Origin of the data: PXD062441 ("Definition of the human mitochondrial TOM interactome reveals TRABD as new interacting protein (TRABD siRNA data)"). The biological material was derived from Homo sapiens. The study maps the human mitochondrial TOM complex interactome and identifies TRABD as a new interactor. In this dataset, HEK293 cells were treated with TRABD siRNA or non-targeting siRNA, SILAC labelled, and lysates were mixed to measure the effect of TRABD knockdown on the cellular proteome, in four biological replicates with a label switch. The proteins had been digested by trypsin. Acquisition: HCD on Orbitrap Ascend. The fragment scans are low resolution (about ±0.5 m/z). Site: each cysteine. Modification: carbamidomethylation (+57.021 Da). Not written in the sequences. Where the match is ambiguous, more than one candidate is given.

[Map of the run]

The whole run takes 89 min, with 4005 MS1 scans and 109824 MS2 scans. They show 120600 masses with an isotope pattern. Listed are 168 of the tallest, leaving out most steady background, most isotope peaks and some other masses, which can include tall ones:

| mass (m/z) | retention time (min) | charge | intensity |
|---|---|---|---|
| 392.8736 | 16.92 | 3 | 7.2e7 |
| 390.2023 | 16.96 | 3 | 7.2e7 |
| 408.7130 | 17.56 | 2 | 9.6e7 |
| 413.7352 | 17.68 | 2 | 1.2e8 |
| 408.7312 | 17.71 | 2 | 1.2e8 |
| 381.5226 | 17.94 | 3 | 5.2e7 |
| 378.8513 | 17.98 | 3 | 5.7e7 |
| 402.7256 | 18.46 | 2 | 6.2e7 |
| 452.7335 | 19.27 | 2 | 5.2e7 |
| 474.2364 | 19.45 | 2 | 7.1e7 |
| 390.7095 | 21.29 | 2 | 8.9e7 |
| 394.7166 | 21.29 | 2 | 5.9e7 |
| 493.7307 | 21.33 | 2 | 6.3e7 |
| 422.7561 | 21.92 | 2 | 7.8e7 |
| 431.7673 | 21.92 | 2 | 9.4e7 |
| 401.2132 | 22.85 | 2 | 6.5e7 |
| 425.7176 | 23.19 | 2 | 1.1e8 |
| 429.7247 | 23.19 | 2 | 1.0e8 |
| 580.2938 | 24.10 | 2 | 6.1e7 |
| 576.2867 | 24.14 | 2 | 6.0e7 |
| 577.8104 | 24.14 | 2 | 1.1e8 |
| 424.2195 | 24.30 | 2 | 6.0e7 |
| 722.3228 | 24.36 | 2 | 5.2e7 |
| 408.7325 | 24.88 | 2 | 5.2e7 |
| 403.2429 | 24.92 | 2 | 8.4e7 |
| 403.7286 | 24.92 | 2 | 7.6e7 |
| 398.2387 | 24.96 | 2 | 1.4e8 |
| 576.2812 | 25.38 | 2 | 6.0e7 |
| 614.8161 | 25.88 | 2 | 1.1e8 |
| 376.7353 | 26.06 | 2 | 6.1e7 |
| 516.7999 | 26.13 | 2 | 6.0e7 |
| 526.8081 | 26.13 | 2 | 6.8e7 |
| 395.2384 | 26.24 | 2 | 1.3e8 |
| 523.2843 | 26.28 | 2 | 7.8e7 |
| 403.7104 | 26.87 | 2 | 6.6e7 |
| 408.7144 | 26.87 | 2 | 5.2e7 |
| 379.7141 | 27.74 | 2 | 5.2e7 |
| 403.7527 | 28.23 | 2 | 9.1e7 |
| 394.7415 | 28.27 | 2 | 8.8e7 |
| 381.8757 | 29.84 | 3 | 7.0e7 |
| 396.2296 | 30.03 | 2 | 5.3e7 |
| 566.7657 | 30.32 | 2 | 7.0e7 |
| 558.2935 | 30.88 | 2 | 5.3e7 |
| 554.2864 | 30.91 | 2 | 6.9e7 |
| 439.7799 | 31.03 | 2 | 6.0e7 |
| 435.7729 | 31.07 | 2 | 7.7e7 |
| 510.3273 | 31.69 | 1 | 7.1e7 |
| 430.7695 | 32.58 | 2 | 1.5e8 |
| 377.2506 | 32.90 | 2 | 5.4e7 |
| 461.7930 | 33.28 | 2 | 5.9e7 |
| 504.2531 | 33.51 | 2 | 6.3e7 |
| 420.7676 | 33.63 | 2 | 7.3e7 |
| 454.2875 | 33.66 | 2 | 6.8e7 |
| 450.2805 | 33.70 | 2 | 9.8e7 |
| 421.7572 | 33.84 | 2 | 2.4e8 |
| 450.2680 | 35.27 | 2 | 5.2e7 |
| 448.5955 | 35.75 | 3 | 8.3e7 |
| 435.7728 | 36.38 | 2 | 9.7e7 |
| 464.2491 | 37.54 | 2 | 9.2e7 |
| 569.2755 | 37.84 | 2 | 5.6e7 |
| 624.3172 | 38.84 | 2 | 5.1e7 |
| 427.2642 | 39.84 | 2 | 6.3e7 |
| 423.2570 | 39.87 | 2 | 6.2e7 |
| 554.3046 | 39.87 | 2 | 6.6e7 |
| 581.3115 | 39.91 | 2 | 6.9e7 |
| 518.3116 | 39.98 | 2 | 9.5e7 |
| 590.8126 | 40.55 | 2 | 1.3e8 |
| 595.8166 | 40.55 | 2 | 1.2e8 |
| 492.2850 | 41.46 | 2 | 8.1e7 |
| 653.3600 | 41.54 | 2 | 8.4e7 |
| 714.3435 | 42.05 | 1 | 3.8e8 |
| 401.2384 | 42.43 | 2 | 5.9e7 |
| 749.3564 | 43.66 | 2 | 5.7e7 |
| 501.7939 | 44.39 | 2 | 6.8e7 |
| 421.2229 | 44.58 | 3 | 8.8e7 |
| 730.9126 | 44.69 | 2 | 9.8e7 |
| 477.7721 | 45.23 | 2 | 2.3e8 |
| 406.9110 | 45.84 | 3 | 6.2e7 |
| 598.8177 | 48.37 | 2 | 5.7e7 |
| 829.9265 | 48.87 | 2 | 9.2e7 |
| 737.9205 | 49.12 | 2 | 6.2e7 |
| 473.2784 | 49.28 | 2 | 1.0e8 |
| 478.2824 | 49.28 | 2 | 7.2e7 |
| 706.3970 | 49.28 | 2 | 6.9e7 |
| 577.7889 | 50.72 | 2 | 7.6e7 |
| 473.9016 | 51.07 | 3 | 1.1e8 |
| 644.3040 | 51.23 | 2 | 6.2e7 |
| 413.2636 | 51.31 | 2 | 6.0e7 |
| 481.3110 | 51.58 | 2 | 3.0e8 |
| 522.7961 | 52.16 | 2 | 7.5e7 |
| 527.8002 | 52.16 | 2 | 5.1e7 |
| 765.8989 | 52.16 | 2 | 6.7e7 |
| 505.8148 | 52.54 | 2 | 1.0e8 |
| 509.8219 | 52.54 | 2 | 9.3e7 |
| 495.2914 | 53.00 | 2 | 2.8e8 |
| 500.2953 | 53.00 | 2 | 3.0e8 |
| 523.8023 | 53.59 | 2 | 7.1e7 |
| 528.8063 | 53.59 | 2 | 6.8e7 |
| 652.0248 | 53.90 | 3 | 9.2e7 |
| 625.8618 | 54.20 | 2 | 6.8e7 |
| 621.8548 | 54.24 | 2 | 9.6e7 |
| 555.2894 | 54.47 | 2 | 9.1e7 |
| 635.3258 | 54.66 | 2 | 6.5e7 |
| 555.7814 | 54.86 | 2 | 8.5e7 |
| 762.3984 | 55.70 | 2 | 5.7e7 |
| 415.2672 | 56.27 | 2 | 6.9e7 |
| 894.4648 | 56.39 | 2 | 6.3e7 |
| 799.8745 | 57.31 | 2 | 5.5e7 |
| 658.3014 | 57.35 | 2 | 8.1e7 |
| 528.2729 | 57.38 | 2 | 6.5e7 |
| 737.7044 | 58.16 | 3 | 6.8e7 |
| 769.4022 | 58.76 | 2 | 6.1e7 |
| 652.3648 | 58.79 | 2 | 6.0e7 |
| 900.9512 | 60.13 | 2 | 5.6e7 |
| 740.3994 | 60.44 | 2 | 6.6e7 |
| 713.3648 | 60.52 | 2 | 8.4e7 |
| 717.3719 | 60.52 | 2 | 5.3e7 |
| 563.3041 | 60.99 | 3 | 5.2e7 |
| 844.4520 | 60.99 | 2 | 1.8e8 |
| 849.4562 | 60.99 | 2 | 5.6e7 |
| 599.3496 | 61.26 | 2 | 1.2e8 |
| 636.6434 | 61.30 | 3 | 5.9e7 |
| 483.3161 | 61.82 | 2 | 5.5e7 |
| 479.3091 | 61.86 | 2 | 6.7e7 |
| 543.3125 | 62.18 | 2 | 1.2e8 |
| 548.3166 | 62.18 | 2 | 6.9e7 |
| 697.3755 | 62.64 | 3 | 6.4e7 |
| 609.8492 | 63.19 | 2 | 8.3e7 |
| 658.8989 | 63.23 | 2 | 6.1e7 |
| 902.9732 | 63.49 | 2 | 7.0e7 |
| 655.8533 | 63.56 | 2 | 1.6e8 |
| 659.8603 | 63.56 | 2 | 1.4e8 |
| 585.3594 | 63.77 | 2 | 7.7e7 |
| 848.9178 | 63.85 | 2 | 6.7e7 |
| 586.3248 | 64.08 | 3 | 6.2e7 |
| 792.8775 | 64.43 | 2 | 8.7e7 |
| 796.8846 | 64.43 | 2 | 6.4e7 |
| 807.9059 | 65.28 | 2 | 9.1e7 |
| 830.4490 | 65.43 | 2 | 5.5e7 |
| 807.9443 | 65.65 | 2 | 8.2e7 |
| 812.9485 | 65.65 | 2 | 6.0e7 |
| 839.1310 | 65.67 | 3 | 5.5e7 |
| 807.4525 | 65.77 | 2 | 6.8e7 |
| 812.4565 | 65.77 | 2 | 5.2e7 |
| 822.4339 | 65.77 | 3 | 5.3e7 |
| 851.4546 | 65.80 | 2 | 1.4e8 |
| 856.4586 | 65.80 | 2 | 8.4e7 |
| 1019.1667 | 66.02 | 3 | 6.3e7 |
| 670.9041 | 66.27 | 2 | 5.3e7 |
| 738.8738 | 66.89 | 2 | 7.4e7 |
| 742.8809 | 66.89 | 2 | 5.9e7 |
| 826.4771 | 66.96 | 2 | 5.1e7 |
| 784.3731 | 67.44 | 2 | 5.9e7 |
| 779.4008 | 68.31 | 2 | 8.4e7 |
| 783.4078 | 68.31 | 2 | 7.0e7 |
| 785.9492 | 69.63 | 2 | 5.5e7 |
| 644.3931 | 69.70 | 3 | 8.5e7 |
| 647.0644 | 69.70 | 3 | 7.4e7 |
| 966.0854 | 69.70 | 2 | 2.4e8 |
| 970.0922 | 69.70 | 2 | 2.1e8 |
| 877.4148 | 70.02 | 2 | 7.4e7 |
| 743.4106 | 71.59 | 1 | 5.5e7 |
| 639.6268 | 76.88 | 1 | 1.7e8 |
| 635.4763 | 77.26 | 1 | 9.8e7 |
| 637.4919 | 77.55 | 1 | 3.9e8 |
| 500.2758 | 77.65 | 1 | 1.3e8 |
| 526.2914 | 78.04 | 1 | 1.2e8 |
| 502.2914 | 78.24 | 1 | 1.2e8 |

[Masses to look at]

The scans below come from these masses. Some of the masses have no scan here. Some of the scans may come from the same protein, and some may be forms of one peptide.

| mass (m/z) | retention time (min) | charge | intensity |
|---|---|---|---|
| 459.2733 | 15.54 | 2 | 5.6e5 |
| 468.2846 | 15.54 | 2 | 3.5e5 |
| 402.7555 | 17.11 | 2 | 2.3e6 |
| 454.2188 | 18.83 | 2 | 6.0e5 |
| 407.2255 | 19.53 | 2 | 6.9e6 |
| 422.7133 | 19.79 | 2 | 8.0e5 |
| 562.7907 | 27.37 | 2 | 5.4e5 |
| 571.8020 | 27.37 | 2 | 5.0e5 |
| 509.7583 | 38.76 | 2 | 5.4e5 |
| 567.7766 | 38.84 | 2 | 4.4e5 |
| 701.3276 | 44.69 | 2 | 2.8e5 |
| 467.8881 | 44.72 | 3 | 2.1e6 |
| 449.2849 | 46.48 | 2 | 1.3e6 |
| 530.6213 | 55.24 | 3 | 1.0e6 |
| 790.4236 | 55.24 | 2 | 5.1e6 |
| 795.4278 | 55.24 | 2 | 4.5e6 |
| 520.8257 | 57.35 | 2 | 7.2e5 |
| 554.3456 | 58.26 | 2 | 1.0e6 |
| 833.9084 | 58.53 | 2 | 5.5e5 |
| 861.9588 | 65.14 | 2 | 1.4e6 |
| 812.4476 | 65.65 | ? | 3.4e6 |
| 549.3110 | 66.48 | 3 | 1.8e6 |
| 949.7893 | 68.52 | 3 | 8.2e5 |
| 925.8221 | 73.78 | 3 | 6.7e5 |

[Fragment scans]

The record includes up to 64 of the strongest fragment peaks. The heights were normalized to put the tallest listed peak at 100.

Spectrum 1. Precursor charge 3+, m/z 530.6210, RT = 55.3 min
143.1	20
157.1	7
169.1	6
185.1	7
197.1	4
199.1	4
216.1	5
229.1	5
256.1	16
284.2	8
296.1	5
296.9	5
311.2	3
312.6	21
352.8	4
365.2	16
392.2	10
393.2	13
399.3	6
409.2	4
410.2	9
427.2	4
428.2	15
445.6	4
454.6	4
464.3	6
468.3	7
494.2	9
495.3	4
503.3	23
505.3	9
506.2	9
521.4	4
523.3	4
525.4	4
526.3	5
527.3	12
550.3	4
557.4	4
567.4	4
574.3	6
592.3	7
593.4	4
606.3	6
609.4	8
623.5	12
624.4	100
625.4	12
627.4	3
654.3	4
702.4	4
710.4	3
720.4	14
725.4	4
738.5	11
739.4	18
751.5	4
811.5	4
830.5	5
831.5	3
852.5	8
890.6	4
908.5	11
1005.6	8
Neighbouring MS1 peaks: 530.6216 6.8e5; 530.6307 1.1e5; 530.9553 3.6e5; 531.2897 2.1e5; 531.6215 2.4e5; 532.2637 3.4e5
Potential peptides: {"QPAIISQLDPVNER(+10.01)": "secure"}
Protein: ATP-dependent RNA helicase A (DHX9, Q08211)
Marked peaks: 185.1 [y1], 428.2 [y3], 527.3 [y4], 624.4 [y5], 739.4 [y6], 852.5 [y7], 410.2 [b4], 523.3 [b5], 738.5 [b7], 606.3 [y5-H2O], 392.2 [b4-H2O], 393.2 [b4-NH3], 505.3 [b5-H2O], 592.3 [b6-H2O], 720.4 [b7-H2O], 625.4 [y5 iso1]

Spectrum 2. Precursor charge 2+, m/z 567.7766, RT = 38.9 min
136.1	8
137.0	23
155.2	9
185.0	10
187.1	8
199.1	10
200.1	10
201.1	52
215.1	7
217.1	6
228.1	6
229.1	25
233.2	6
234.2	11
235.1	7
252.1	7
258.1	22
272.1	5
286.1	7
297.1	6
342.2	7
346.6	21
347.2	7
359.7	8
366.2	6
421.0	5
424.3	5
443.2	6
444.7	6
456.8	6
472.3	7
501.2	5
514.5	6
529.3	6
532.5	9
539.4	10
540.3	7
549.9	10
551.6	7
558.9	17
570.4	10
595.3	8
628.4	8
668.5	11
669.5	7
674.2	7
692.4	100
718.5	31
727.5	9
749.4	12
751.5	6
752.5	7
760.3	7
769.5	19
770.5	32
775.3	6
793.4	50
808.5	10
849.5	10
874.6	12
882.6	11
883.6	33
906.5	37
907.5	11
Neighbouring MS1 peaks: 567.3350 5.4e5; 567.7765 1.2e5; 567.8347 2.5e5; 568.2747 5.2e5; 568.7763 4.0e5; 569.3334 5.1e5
Potential peptides: {"DLLTPCYSR(+10.01)": "secure"}
Protein: Beta-hexosaminidase subunit beta (HEXB, P07686)
Marked peaks: 185.0 [y1], 272.1 [y2], 595.3 [y4], 692.4 [y5], 793.4 [y6], 906.5 [y7], 229.1 [b2], 342.2 [b3], 443.2 [b4], 540.3 [b5], 674.2 [y5-H2O], 775.3 [y6-H2O], 201.1 [a2], 558.9 [precursor-H2O²⁺], 136.1 [imm Y], 907.5 [y7 iso1]

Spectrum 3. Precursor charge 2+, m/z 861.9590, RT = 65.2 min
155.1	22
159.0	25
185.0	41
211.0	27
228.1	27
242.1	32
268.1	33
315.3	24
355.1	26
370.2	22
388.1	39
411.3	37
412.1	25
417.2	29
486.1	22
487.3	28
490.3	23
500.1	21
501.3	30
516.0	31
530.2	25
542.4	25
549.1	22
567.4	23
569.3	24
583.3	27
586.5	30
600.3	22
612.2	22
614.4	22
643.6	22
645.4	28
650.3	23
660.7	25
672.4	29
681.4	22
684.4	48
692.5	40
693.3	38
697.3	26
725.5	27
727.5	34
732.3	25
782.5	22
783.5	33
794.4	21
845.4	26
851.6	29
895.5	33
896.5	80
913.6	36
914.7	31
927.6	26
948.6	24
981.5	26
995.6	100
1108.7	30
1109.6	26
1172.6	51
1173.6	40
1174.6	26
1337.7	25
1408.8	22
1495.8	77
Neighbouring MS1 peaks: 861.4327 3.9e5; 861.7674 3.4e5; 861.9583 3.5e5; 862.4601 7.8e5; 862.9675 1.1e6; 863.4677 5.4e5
Potential peptides: {"VQSDGQIVLVDDWIK(+8.01)": "secure"}
Protein: ATP-dependent RNA helicase A (DHX9, Q08211)
Marked peaks: 155.1 [y1], 268.1 [y2], 569.3 [y4], 684.4 [y5], 783.5 [y6], 896.5 [y7], 995.6 [y8], 1108.7 [y9], 1408.8 [y12], 1495.8 [y13], 228.1 [b2], 315.3 [b3], 487.3 [b5], 211.0 [b2-NH3], 159.0 [imm W], 1109.6 [y9 iso1]

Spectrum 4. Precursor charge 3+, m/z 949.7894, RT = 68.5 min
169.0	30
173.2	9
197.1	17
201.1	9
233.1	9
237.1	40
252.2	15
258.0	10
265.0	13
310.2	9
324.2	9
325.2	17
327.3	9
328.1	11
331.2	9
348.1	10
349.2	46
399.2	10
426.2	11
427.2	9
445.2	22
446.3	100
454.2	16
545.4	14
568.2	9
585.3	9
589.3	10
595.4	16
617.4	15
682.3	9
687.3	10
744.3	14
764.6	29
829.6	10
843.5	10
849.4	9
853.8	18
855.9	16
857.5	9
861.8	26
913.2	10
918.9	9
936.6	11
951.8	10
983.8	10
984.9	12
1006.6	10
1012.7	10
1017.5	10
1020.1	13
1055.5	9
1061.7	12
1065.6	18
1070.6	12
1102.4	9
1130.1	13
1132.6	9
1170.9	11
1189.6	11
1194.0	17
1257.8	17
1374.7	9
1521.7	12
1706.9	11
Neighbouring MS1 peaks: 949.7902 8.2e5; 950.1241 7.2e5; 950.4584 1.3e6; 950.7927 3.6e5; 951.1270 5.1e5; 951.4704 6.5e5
Potential peptides: {"TYPVQEYFLEDCIQMTHFVPPPK(+8.01)": "secure"}
Protein: ATP-dependent RNA helicase A (DHX9, Q08211)
Marked peaks: 252.2 [y2], 349.2 [y3], 446.3 [y4], 545.4 [y5], 1061.7 [y9], 1189.6 [y10], 595.4 [y10²⁺], 1706.9 [y14], 1065.6 [y17²⁺], 1130.1 [y18²⁺], 1194.0 [y19²⁺], 861.8 [y21³⁺], 265.0 [b2], 589.3 [b5], 331.2 [y3-H2O], 237.1 [a2], 829.6 [y7 or y20³⁺]

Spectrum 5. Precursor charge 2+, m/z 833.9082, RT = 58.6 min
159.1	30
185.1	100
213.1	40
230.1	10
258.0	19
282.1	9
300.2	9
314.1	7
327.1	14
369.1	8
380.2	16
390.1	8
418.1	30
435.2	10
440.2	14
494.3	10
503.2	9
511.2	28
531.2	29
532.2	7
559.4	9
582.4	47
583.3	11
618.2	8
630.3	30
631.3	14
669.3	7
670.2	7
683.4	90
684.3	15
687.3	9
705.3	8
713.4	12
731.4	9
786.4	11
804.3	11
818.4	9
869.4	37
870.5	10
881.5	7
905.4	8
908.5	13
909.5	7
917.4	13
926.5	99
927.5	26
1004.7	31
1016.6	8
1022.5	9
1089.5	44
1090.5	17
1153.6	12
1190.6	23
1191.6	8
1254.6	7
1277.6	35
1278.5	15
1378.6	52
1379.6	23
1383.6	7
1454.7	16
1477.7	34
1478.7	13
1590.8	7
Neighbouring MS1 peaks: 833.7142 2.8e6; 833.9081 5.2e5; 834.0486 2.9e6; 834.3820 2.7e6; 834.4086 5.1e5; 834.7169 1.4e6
Potential peptides: {"IVAETMNNYLFGER(+10.01)": "secure"}
Protein: MKI67 FHA domain-interacting nucleolar phosphoprotein (NIFK, Q9BYG3)
Marked peaks: 314.1 [y2], 908.5 [y7], 1022.5 [y8], 1153.6 [y9], 1254.6 [y10], 1383.6 [y11], 1454.7 [y12], 213.1 [b2], 683.4 [y11-H2O²⁺], 731.4 [a7], 185.1 [y1 or a2], 909.5 [y7 iso1]

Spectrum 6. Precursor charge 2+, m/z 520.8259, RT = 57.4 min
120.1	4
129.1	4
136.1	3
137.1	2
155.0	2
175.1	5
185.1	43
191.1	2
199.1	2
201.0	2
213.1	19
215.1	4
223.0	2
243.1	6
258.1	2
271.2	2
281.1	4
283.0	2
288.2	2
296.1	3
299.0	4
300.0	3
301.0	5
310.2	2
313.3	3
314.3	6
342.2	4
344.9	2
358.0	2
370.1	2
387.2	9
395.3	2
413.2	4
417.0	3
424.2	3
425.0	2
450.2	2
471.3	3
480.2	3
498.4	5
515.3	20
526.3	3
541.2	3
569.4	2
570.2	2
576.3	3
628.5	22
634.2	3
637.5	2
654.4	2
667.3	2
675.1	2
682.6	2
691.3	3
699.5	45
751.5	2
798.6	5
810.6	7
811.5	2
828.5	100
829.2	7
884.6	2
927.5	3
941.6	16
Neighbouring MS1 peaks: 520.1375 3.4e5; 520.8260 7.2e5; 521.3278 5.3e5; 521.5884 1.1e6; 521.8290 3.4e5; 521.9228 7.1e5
Potential peptides: {"VLEALQVLR": "secure"}
Protein: WD repeat-containing protein 26 (WDR26, Q9H7D7)
Marked peaks: 175.1 [y1], 288.2 [y2], 387.2 [y3], 515.3 [y4], 628.5 [y5], 699.5 [y6], 828.5 [y7], 941.6 [y8], 471.3 [y8²⁺], 213.1 [b2], 342.2 [b3], 413.2 [b4], 526.3 [b5], 654.4 [b6], 810.6 [y7-H2O], 395.3 [b4-H2O], 637.5 [b6-NH3], 185.1 [a2]

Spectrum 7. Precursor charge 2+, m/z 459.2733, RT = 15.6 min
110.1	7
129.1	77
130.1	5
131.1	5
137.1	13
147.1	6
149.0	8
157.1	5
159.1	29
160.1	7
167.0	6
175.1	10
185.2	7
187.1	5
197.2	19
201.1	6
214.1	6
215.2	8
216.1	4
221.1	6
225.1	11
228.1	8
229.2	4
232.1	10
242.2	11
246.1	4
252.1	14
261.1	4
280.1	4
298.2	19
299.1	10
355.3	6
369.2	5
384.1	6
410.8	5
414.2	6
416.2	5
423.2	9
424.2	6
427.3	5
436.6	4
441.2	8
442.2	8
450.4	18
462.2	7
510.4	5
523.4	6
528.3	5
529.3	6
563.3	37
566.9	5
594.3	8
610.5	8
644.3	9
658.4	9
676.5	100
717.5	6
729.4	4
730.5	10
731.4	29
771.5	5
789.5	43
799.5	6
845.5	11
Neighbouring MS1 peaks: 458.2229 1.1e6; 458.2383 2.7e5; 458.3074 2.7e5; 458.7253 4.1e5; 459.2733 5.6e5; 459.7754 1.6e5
Potential peptides: {"KILTTEGR": "secure"}
Protein: ATP-dependent RNA helicase A (DHX9, Q08211)
Marked peaks: 175.1 [y1], 232.1 [y2], 462.2 [y4], 563.3 [y5], 676.5 [y6], 789.5 [y7], 242.2 [b2], 355.3 [b3], 157.1 [y1-H2O], 215.2 [y2-NH3], 771.5 [y7-H2O], 225.1 [b2-NH3], 658.4 [y6-H2O or a6], 450.4 [precursor-H2O²⁺]

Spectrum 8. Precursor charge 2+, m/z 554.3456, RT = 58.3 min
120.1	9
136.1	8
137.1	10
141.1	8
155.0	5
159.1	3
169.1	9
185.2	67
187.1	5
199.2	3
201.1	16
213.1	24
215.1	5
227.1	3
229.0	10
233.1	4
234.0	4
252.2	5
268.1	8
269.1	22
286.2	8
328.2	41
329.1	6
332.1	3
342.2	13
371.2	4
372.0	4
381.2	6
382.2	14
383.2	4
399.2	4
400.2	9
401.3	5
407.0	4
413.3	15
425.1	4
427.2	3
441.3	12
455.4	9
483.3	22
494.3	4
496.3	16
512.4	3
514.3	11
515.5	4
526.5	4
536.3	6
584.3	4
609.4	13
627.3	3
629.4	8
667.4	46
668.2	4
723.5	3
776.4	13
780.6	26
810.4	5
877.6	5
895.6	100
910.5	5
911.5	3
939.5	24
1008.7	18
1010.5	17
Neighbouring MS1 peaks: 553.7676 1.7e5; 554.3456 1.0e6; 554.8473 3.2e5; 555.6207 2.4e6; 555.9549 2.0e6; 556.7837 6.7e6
Potential peptides: {"VLDIIATINK(+8.01)": "secure"}
Protein: Beta-hexosaminidase subunit beta (HEXB, P07686)
Marked peaks: 155.0 [y1], 269.1 [y2], 382.2 [y3], 483.3 [y4], 667.4 [y6], 780.6 [y7], 895.6 [y8], 1008.7 [y9], 213.1 [b2], 328.2 [b3], 441.3 [b4], 137.1 [y1-H2O], 252.2 [y2-NH3], 877.6 [y8-H2O], 185.2 [a2], 413.3 [a4], 383.2 [y3 iso1], 668.2 [y6 iso1]

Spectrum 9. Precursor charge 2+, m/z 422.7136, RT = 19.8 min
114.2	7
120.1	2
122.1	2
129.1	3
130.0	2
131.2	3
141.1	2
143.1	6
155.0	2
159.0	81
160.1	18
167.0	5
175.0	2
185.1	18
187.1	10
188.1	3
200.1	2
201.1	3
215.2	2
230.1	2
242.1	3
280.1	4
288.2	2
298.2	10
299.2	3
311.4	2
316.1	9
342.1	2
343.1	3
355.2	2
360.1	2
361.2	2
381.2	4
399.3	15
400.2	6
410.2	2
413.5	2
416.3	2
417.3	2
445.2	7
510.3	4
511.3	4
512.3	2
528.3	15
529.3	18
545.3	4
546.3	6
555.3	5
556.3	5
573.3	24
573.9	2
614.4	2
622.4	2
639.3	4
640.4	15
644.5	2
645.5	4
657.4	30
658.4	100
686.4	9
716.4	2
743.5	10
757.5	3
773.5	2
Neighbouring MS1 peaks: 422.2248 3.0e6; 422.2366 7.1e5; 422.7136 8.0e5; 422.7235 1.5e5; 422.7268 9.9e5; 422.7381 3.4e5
Potential peptides: {"TGIQEMR(+10.01)": "secure"}
Protein: Splicing factor 3B subunit 2 (SF3B2, Q13435)
Marked peaks: 185.1 [y1], 316.1 [y2], 445.2 [y3], 573.3 [y4], 686.4 [y5], 743.5 [y6], 159.0 [b2], 400.2 [b4], 529.3 [b5], 167.0 [y1-H2O], 298.2 [y2-H2O], 555.3 [y4-H2O], 556.3 [y4-NH3], 511.3 [b5-H2O], 131.2 [a2], 512.3 [b5-H2O iso1]

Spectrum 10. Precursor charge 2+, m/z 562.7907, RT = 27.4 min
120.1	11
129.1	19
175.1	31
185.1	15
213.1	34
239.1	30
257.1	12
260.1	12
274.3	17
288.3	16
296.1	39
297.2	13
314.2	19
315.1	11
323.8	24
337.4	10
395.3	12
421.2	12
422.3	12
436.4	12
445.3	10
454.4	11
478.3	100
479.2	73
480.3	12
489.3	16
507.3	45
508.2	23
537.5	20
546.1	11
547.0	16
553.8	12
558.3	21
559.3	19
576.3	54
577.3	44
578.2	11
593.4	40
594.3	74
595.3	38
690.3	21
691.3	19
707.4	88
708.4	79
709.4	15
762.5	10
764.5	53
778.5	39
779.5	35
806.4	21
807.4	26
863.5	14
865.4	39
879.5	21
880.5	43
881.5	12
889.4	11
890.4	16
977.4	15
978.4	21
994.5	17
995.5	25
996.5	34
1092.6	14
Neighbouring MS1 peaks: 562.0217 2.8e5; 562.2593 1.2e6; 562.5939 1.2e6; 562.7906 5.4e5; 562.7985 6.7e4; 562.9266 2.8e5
Potential peptides: {"KMTPSYEIR": "secure"}
Protein: ATP-dependent RNA helicase A (DHX9, Q08211)
Marked peaks: 175.1 [y1], 288.3 [y2], 764.5 [y6], 865.4 [y7], 996.5 [y8], 260.1 [b2], 690.3 [b6-H2O], 553.8 [precursor-H2O²⁺]

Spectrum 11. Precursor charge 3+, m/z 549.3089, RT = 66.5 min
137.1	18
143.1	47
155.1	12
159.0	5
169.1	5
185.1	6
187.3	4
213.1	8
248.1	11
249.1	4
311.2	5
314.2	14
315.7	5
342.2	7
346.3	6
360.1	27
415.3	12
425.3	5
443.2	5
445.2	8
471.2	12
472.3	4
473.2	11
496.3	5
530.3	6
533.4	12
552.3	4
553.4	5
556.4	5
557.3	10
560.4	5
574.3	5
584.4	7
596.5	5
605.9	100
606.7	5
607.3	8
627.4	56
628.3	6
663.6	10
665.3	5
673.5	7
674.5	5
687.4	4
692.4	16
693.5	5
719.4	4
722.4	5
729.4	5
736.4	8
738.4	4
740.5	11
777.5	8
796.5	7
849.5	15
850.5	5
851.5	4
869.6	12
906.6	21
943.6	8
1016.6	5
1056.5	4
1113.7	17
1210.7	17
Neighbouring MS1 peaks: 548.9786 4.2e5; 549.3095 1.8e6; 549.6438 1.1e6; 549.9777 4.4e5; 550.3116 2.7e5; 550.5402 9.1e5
Potential peptides: {"GIEK(+8.01)PPFELPDFIK(+8.01)": "secure"}
Protein: Splicing factor 3B subunit 2 (SF3B2, Q13435)
Marked peaks: 155.1 [y1], 415.3 [y3], 530.3 [y4], 627.4 [y5], 314.2 [y5²⁺], 740.5 [y6], 869.6 [y7], 1016.6 [y8], 1113.7 [y9], 557.3 [y9²⁺], 1210.7 [y10], 605.9 [y10²⁺], 738.4 [y12²⁺], 533.4 [b5], 315.7 [b6²⁺], 777.5 [b7], 906.6 [b8], 137.1 [y1-H2O], 722.4 [y6-H2O], 607.3 [b11-H2O²⁺], 143.1 [a2], 628.3 [y5 iso1]

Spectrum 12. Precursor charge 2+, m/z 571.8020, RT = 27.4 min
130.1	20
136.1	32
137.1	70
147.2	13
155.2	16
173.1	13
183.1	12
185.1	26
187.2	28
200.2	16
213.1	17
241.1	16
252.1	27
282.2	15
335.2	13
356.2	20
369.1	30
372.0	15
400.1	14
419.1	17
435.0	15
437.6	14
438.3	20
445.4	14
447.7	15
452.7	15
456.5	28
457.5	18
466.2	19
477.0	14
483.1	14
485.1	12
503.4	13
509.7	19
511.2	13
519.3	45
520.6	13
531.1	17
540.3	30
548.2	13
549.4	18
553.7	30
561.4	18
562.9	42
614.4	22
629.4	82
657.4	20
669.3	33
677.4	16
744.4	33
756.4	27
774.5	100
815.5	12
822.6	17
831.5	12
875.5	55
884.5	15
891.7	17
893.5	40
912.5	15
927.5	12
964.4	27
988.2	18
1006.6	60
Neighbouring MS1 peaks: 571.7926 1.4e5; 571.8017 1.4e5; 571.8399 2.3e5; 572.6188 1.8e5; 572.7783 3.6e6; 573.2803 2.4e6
Potential peptides: {"K(+8.01)MTPSYEIR(+10.01)": "secure"}
Protein: ATP-dependent RNA helicase A (DHX9, Q08211)
Marked peaks: 185.1 [y1], 677.4 [y5], 774.5 [y6], 875.5 [y7], 1006.6 [y8], 369.1 [b3], 466.2 [b4], 756.4 [y6-H2O], 438.3 [y7²⁺ or a4], 562.9 [precursor-H2O²⁺], 136.1 [imm Y]

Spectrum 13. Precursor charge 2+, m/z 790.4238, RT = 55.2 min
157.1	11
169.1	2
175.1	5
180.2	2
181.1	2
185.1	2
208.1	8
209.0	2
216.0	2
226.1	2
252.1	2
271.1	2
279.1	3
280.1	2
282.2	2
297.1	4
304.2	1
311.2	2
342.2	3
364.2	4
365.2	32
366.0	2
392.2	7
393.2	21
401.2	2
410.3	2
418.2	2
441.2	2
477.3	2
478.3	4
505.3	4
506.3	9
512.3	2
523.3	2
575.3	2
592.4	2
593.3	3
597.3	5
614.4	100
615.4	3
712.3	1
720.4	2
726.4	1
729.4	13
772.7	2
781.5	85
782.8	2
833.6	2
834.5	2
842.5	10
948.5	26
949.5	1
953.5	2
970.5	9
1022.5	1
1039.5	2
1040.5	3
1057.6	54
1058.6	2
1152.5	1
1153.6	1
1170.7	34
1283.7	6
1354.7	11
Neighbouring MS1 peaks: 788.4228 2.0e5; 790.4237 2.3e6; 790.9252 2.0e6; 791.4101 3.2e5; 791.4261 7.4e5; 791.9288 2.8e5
Relative to scan 1, this peptide measures about 10.01 Da lighter. Recurring here: scan 1's b4. Moved by the same mass: that scan's y1 to 175.1, y3 to 418.2, y5 to 614.4, y6 to 729.4, y7 to 842.5.
Potential peptides: {"QPAIISQLDPVNER": "secure"}
Protein: ATP-dependent RNA helicase A (DHX9, Q08211)
Marked peaks: 175.1 [y1], 304.2 [y2], 418.2 [y3], 614.4 [y5], 729.4 [y6], 842.5 [y7], 970.5 [y8], 1057.6 [y9], 1170.7 [y10], 1283.7 [y11], 1354.7 [y12], 226.1 [b2], 297.1 [b3], 410.3 [b4], 157.1 [y1-H2O], 401.2 [y3-NH3], 597.3 [y5-NH3], 953.5 [y8-NH3], 1039.5 [y9-H2O], 1040.5 [y9-NH3], 208.1 [b2-H2O], 279.1 [b3-H2O], 392.2 [b4-H2O], 393.2 [b4-NH3], 505.3 [b5-H2O], 506.3 [b5-NH3], 592.4 [b6-H2O], 593.3 [b6-NH3], 720.4 [b7-H2O], 948.5 [b9-H2O], 781.5 [precursor-H2O²⁺], 615.4 [y5 iso1], 1058.6 [y9 iso1]

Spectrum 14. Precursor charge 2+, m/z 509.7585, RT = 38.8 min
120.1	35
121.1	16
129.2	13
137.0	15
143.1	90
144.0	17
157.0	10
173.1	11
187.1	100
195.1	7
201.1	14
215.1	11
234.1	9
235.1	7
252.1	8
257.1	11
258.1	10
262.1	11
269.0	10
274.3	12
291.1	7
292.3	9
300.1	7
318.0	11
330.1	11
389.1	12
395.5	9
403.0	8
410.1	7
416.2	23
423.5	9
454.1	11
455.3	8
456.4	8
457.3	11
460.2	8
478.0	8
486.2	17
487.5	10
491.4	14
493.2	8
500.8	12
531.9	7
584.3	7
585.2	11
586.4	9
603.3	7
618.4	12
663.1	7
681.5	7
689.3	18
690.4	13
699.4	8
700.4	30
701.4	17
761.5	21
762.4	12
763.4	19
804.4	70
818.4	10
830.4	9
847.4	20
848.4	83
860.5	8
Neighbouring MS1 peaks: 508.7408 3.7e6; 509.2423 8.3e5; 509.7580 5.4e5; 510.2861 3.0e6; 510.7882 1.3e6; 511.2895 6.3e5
Potential peptides: {"TLDAMAFNK(+8.01)": "secure"}
Protein: Beta-hexosaminidase subunit beta (HEXB, P07686)
Marked peaks: 269.0 [y2], 416.2 [y3], 618.4 [y5], 689.3 [y6], 804.4 [y7], 215.1 [b2], 330.1 [b3], 603.3 [b6], 252.1 [y2-NH3], 585.2 [b6-H2O], 847.4 [b8-NH3], 187.1 [a2], 500.8 [precursor-H2O²⁺], 120.1 [imm F]

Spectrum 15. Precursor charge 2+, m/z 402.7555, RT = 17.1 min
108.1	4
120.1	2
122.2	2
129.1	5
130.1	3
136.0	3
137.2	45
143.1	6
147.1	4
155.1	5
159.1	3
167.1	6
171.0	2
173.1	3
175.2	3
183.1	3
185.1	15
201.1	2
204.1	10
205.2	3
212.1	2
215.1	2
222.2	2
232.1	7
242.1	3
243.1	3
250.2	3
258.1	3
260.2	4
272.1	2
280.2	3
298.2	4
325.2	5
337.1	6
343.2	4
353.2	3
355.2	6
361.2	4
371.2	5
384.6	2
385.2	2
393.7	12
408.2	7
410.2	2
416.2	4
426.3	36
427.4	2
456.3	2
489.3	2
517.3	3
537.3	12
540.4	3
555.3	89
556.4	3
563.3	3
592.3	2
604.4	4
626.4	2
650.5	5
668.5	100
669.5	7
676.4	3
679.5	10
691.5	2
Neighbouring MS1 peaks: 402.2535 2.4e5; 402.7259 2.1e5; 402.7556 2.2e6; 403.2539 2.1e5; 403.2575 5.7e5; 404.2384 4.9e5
Potential peptides: {"K(+8.01)LEAGIR(+10.01)": "secure"}
Protein: ATP-dependent RNA helicase A (DHX9, Q08211)
Marked peaks: 185.1 [y1], 298.2 [y2], 355.2 [y3], 426.3 [y4], 555.3 [y5], 668.5 [y6], 250.2 [b2], 167.1 [y1-H2O], 280.2 [y2-H2O], 537.3 [y5-H2O], 650.5 [y6-H2O], 232.1 [b2-H2O], 361.2 [b3-H2O], 489.3 [b5-H2O], 222.2 [a2], 393.7 [precursor-H2O²⁺], 427.4 [y4 iso1], 556.4 [y5 iso1], 669.5 [y6 iso1]

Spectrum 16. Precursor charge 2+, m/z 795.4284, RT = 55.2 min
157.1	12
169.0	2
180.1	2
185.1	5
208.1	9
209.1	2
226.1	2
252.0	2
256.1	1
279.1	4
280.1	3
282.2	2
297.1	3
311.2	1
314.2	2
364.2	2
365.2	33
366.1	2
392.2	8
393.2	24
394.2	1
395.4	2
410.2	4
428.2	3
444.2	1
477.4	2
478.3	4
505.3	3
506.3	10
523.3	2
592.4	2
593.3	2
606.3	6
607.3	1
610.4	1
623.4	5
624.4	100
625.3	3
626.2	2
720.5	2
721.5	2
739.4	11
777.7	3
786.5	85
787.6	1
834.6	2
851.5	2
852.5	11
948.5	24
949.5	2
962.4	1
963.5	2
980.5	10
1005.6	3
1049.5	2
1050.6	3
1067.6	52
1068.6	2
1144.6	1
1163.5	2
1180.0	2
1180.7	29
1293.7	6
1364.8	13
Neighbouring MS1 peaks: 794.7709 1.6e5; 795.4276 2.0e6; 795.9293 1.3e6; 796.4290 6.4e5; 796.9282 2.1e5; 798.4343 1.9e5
Same neutral mass as scan 1, at another charge and at about the same time. The peaks in common include scan 1's y1, y3, y5, y6 and y7.
Potential peptides: {"QPAIISQLDPVNER(+10.01)": "secure"}
Protein: ATP-dependent RNA helicase A (DHX9, Q08211)
Marked peaks: 185.1 [y1], 314.2 [y2], 428.2 [y3], 624.4 [y5], 739.4 [y6], 852.5 [y7], 980.5 [y8], 1067.6 [y9], 1180.7 [y10], 1293.7 [y11], 1364.8 [y12], 610.4 [b6], 851.5 [b8], 606.3 [y5-H2O], 963.5 [y8-NH3], 1049.5 [y9-H2O], 1050.6 [y9-NH3], 208.1 [b2-H2O], 279.1 [b3-H2O], 392.2 [b4-H2O], 393.2 [b4-NH3], 505.3 [b5-H2O], 506.3 [b5-NH3], 592.4 [b6-H2O], 593.3 [b6-NH3], 720.5 [b7-H2O], 948.5 [b9-H2O], 1144.6 [b11-H2O], 786.5 [precursor-H2O²⁺], 394.2 [b4-NH3 iso1], 625.3 [y5 iso1], 1068.6 [y9 iso1]

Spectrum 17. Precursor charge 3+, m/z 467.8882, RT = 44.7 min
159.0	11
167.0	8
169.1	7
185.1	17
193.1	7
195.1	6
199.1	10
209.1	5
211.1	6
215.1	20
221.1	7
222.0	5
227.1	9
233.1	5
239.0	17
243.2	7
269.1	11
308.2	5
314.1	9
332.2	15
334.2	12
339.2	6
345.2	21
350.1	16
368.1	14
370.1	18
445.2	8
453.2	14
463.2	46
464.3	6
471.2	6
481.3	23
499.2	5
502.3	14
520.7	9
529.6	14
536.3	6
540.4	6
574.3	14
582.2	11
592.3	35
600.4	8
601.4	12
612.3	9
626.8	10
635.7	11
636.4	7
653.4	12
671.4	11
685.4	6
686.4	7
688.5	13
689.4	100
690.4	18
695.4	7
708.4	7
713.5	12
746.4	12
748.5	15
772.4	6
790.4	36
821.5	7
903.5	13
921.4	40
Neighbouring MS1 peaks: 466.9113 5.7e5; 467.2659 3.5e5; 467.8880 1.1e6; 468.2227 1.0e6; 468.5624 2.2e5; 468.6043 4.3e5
Potential peptides: {"LETHMTPEMFR(+10.01)": "secure"}
Protein: ATP-dependent RNA helicase A (DHX9, Q08211)
Marked peaks: 185.1 [y1], 332.2 [y2], 463.2 [y3], 592.3 [y4], 689.4 [y5], 345.2 [y5²⁺], 790.4 [y6], 921.4 [y7], 529.6 [y8²⁺], 243.2 [b2], 481.3 [b4], 612.3 [b5], 713.5 [b6], 314.1 [y2-H2O], 445.2 [y3-H2O], 574.3 [y4-H2O], 772.4 [y6-H2O], 903.5 [y7-H2O], 695.4 [b6-H2O], 600.4 [b10-H2O²⁺], 215.1 [a2], 464.3 [y3 iso1], 690.4 [y5 iso1]

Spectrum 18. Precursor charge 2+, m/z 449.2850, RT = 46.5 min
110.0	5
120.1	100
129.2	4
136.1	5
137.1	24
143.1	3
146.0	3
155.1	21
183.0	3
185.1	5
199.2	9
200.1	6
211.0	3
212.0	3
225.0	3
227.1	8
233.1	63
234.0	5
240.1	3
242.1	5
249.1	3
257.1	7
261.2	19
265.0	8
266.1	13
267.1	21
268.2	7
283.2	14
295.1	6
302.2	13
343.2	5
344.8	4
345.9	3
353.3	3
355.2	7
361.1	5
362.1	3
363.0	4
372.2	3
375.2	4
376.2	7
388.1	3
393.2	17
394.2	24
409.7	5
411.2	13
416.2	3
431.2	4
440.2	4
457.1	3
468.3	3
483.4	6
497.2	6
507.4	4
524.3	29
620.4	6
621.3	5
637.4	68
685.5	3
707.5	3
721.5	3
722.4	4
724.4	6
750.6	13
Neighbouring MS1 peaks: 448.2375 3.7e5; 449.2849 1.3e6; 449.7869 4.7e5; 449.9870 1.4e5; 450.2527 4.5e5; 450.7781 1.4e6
Potential peptides: {"FLLLQQK(+8.01)": "secure"}
Protein: WD repeat-containing protein 26 (WDR26, Q9H7D7)
Marked peaks: 155.1 [y1], 283.2 [y2], 411.2 [y3], 524.3 [y4], 637.4 [y5], 750.6 [y6], 261.2 [b2], 137.1 [y1-H2O], 266.1 [y2-NH3], 393.2 [y3-H2O], 394.2 [y3-NH3], 620.4 [y5-NH3], 233.1 [a2]

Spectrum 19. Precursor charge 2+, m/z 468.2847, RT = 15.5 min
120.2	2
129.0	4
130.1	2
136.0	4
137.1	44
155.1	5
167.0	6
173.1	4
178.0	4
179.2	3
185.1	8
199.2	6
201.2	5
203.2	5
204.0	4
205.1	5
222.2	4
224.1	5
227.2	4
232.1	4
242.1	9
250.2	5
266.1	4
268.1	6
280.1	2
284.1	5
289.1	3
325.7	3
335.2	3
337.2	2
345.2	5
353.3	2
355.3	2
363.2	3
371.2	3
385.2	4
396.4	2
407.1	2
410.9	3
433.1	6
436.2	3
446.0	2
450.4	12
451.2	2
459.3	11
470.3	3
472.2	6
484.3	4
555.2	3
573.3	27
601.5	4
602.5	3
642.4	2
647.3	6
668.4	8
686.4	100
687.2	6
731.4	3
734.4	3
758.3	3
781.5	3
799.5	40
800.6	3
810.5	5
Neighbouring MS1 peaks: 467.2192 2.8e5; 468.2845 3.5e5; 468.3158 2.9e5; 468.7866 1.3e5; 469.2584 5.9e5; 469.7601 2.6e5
Potential peptides: {"K(+8.01)ILTTEGR(+10.01)": "secure"}
Protein: ATP-dependent RNA helicase A (DHX9, Q08211)
Marked peaks: 185.1 [y1], 242.1 [y2], 371.2 [y3], 472.2 [y4], 573.3 [y5], 686.4 [y6], 799.5 [y7], 250.2 [b2], 363.2 [b3], 555.2 [y5-H2O], 668.4 [y6-H2O], 781.5 [y7-H2O], 232.1 [b2-H2O], 345.2 [b3-H2O], 734.4 [b7-NH3], 222.2 [a2], 335.2 [a3], 459.3 [precursor-H2O²⁺], 687.2 [y6 iso1], 800.6 [y7 iso1]

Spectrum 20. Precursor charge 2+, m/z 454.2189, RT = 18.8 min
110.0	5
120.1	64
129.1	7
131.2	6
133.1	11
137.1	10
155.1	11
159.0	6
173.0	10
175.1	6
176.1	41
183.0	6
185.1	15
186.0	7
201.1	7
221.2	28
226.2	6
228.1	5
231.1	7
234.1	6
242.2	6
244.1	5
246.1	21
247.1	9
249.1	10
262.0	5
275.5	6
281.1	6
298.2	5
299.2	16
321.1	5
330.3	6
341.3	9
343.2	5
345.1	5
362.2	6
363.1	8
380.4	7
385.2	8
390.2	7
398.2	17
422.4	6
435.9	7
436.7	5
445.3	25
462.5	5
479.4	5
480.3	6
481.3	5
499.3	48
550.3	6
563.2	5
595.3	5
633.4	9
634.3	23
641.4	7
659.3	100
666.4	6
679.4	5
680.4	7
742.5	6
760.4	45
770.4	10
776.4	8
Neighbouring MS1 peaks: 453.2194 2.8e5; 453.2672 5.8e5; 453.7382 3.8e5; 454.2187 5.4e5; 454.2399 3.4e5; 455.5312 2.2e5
Potential peptides: {"FTCTVNR(+10.01)": "secure"}
Protein: AP-1 complex subunit gamma-1 (AP1G1, O43747)
Marked peaks: 185.1 [y1], 299.2 [y2], 398.2 [y3], 499.3 [y4], 659.3 [y5], 760.4 [y6], 249.1 [b2], 641.4 [y5-H2O], 231.1 [b2-H2O], 221.2 [a2], 445.3 [precursor-H2O²⁺]

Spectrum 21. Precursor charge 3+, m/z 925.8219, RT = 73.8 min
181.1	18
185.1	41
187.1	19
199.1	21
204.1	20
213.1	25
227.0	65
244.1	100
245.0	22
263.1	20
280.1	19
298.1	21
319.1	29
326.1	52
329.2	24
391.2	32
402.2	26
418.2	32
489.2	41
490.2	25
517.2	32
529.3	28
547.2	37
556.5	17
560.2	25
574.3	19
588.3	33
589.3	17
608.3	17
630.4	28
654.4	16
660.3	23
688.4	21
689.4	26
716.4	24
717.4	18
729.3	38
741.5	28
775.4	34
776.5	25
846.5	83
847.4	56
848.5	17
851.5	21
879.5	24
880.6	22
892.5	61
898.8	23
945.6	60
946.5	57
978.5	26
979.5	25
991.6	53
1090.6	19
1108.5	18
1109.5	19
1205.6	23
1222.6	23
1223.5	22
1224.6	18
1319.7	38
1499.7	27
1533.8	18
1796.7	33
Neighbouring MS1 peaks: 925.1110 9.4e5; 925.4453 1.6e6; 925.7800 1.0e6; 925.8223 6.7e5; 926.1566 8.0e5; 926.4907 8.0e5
Potential peptides: {"VILSTNIAETSITINDVVYVIDSCK(+8.01)": "secure"}
Protein: ATP-dependent RNA helicase A (DHX9, Q08211)
Marked peaks: 402.2 [y3], 517.2 [y4], 630.4 [y5], 729.3 [y6], 892.5 [y7], 991.6 [y8], 1090.6 [y9], 1205.6 [y10], 1319.7 [y11], 660.3 [y11²⁺], 1533.8 [y13], 213.1 [b2], 741.5 [b7], 298.1 [y2-NH3], 185.1 [a2]

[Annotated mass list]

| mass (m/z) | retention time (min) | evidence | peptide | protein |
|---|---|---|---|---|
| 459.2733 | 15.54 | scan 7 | KILTTEGR | DHX9 |
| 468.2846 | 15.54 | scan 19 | K(+8.01)ILTTEGR(+10.01) | DHX9 |
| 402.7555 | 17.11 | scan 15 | K(+8.01)LEAGIR(+10.01) | DHX9 |
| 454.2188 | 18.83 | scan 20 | FTCTVNR(+10.01) | AP1G1 |
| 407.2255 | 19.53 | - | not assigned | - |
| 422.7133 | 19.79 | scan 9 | TGIQEMR(+10.01) | SF3B2 |
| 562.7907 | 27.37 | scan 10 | KMTPSYEIR | DHX9 |
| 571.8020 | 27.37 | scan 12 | K(+8.01)MTPSYEIR(+10.01) | DHX9 |
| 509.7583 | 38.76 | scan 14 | TLDAMAFNK(+8.01) | HEXB |
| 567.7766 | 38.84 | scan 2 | DLLTPCYSR(+10.01) | HEXB |
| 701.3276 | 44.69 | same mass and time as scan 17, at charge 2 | LETHMTPEMFR(+10.01) | DHX9 |
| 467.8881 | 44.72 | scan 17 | LETHMTPEMFR(+10.01) | DHX9 |
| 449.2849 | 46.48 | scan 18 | FLLLQQK(+8.01) | WDR26 |
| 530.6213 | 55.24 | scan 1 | QPAIISQLDPVNER(+10.01) | DHX9 |
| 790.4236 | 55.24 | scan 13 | QPAIISQLDPVNER | DHX9 |
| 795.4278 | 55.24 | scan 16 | QPAIISQLDPVNER(+10.01) | DHX9 |
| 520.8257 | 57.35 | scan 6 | VLEALQVLR | WDR26 |
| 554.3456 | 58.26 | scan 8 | VLDIIATINK(+8.01) | HEXB |
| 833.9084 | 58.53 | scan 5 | IVAETMNNYLFGER(+10.01) | NIFK |
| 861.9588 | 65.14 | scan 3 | VQSDGQIVLVDDWIK(+8.01) | DHX9 |
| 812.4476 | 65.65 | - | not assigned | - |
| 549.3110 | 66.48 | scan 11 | GIEK(+8.01)PPFELPDFIK(+8.01) | SF3B2 |
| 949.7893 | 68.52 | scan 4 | TYPVQEYFLEDCIQMTHFVPPPK(+8.01) | DHX9 |
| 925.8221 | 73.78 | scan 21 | VILSTNIAETSITINDVVYVIDSCK(+8.01) | DHX9 |

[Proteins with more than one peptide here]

- Scans 1, 3, 4, 7, 10, 12, 13, 15, 16, 17, 19 and 21: 8 peptides of ATP-dependent RNA helicase A (DHX9, Q08211). These scans cover residues 16-24, 497-503, 567-589, 709-733, 785-795, 1011-1018, 1075-1089 and 1117-1130 of its 1270 residues.
- Scans 2, 8 and 14: 3 peptides of Beta-hexosaminidase subunit beta (HEXB, P07686). These scans cover residues 222-230, 304-312 and 391-400 of its 556 residues.
- Scans 6 and 18: 2 peptides of WD repeat-containing protein 26 (WDR26, Q9H7D7). These scans cover residues 213-219 and 229-237 of its 661 residues.
- Scans 9 and 11: 2 peptides of Splicing factor 3B subunit 2 (SF3B2, Q13435). These scans cover residues 516-529 and 531-537 of its 895 residues.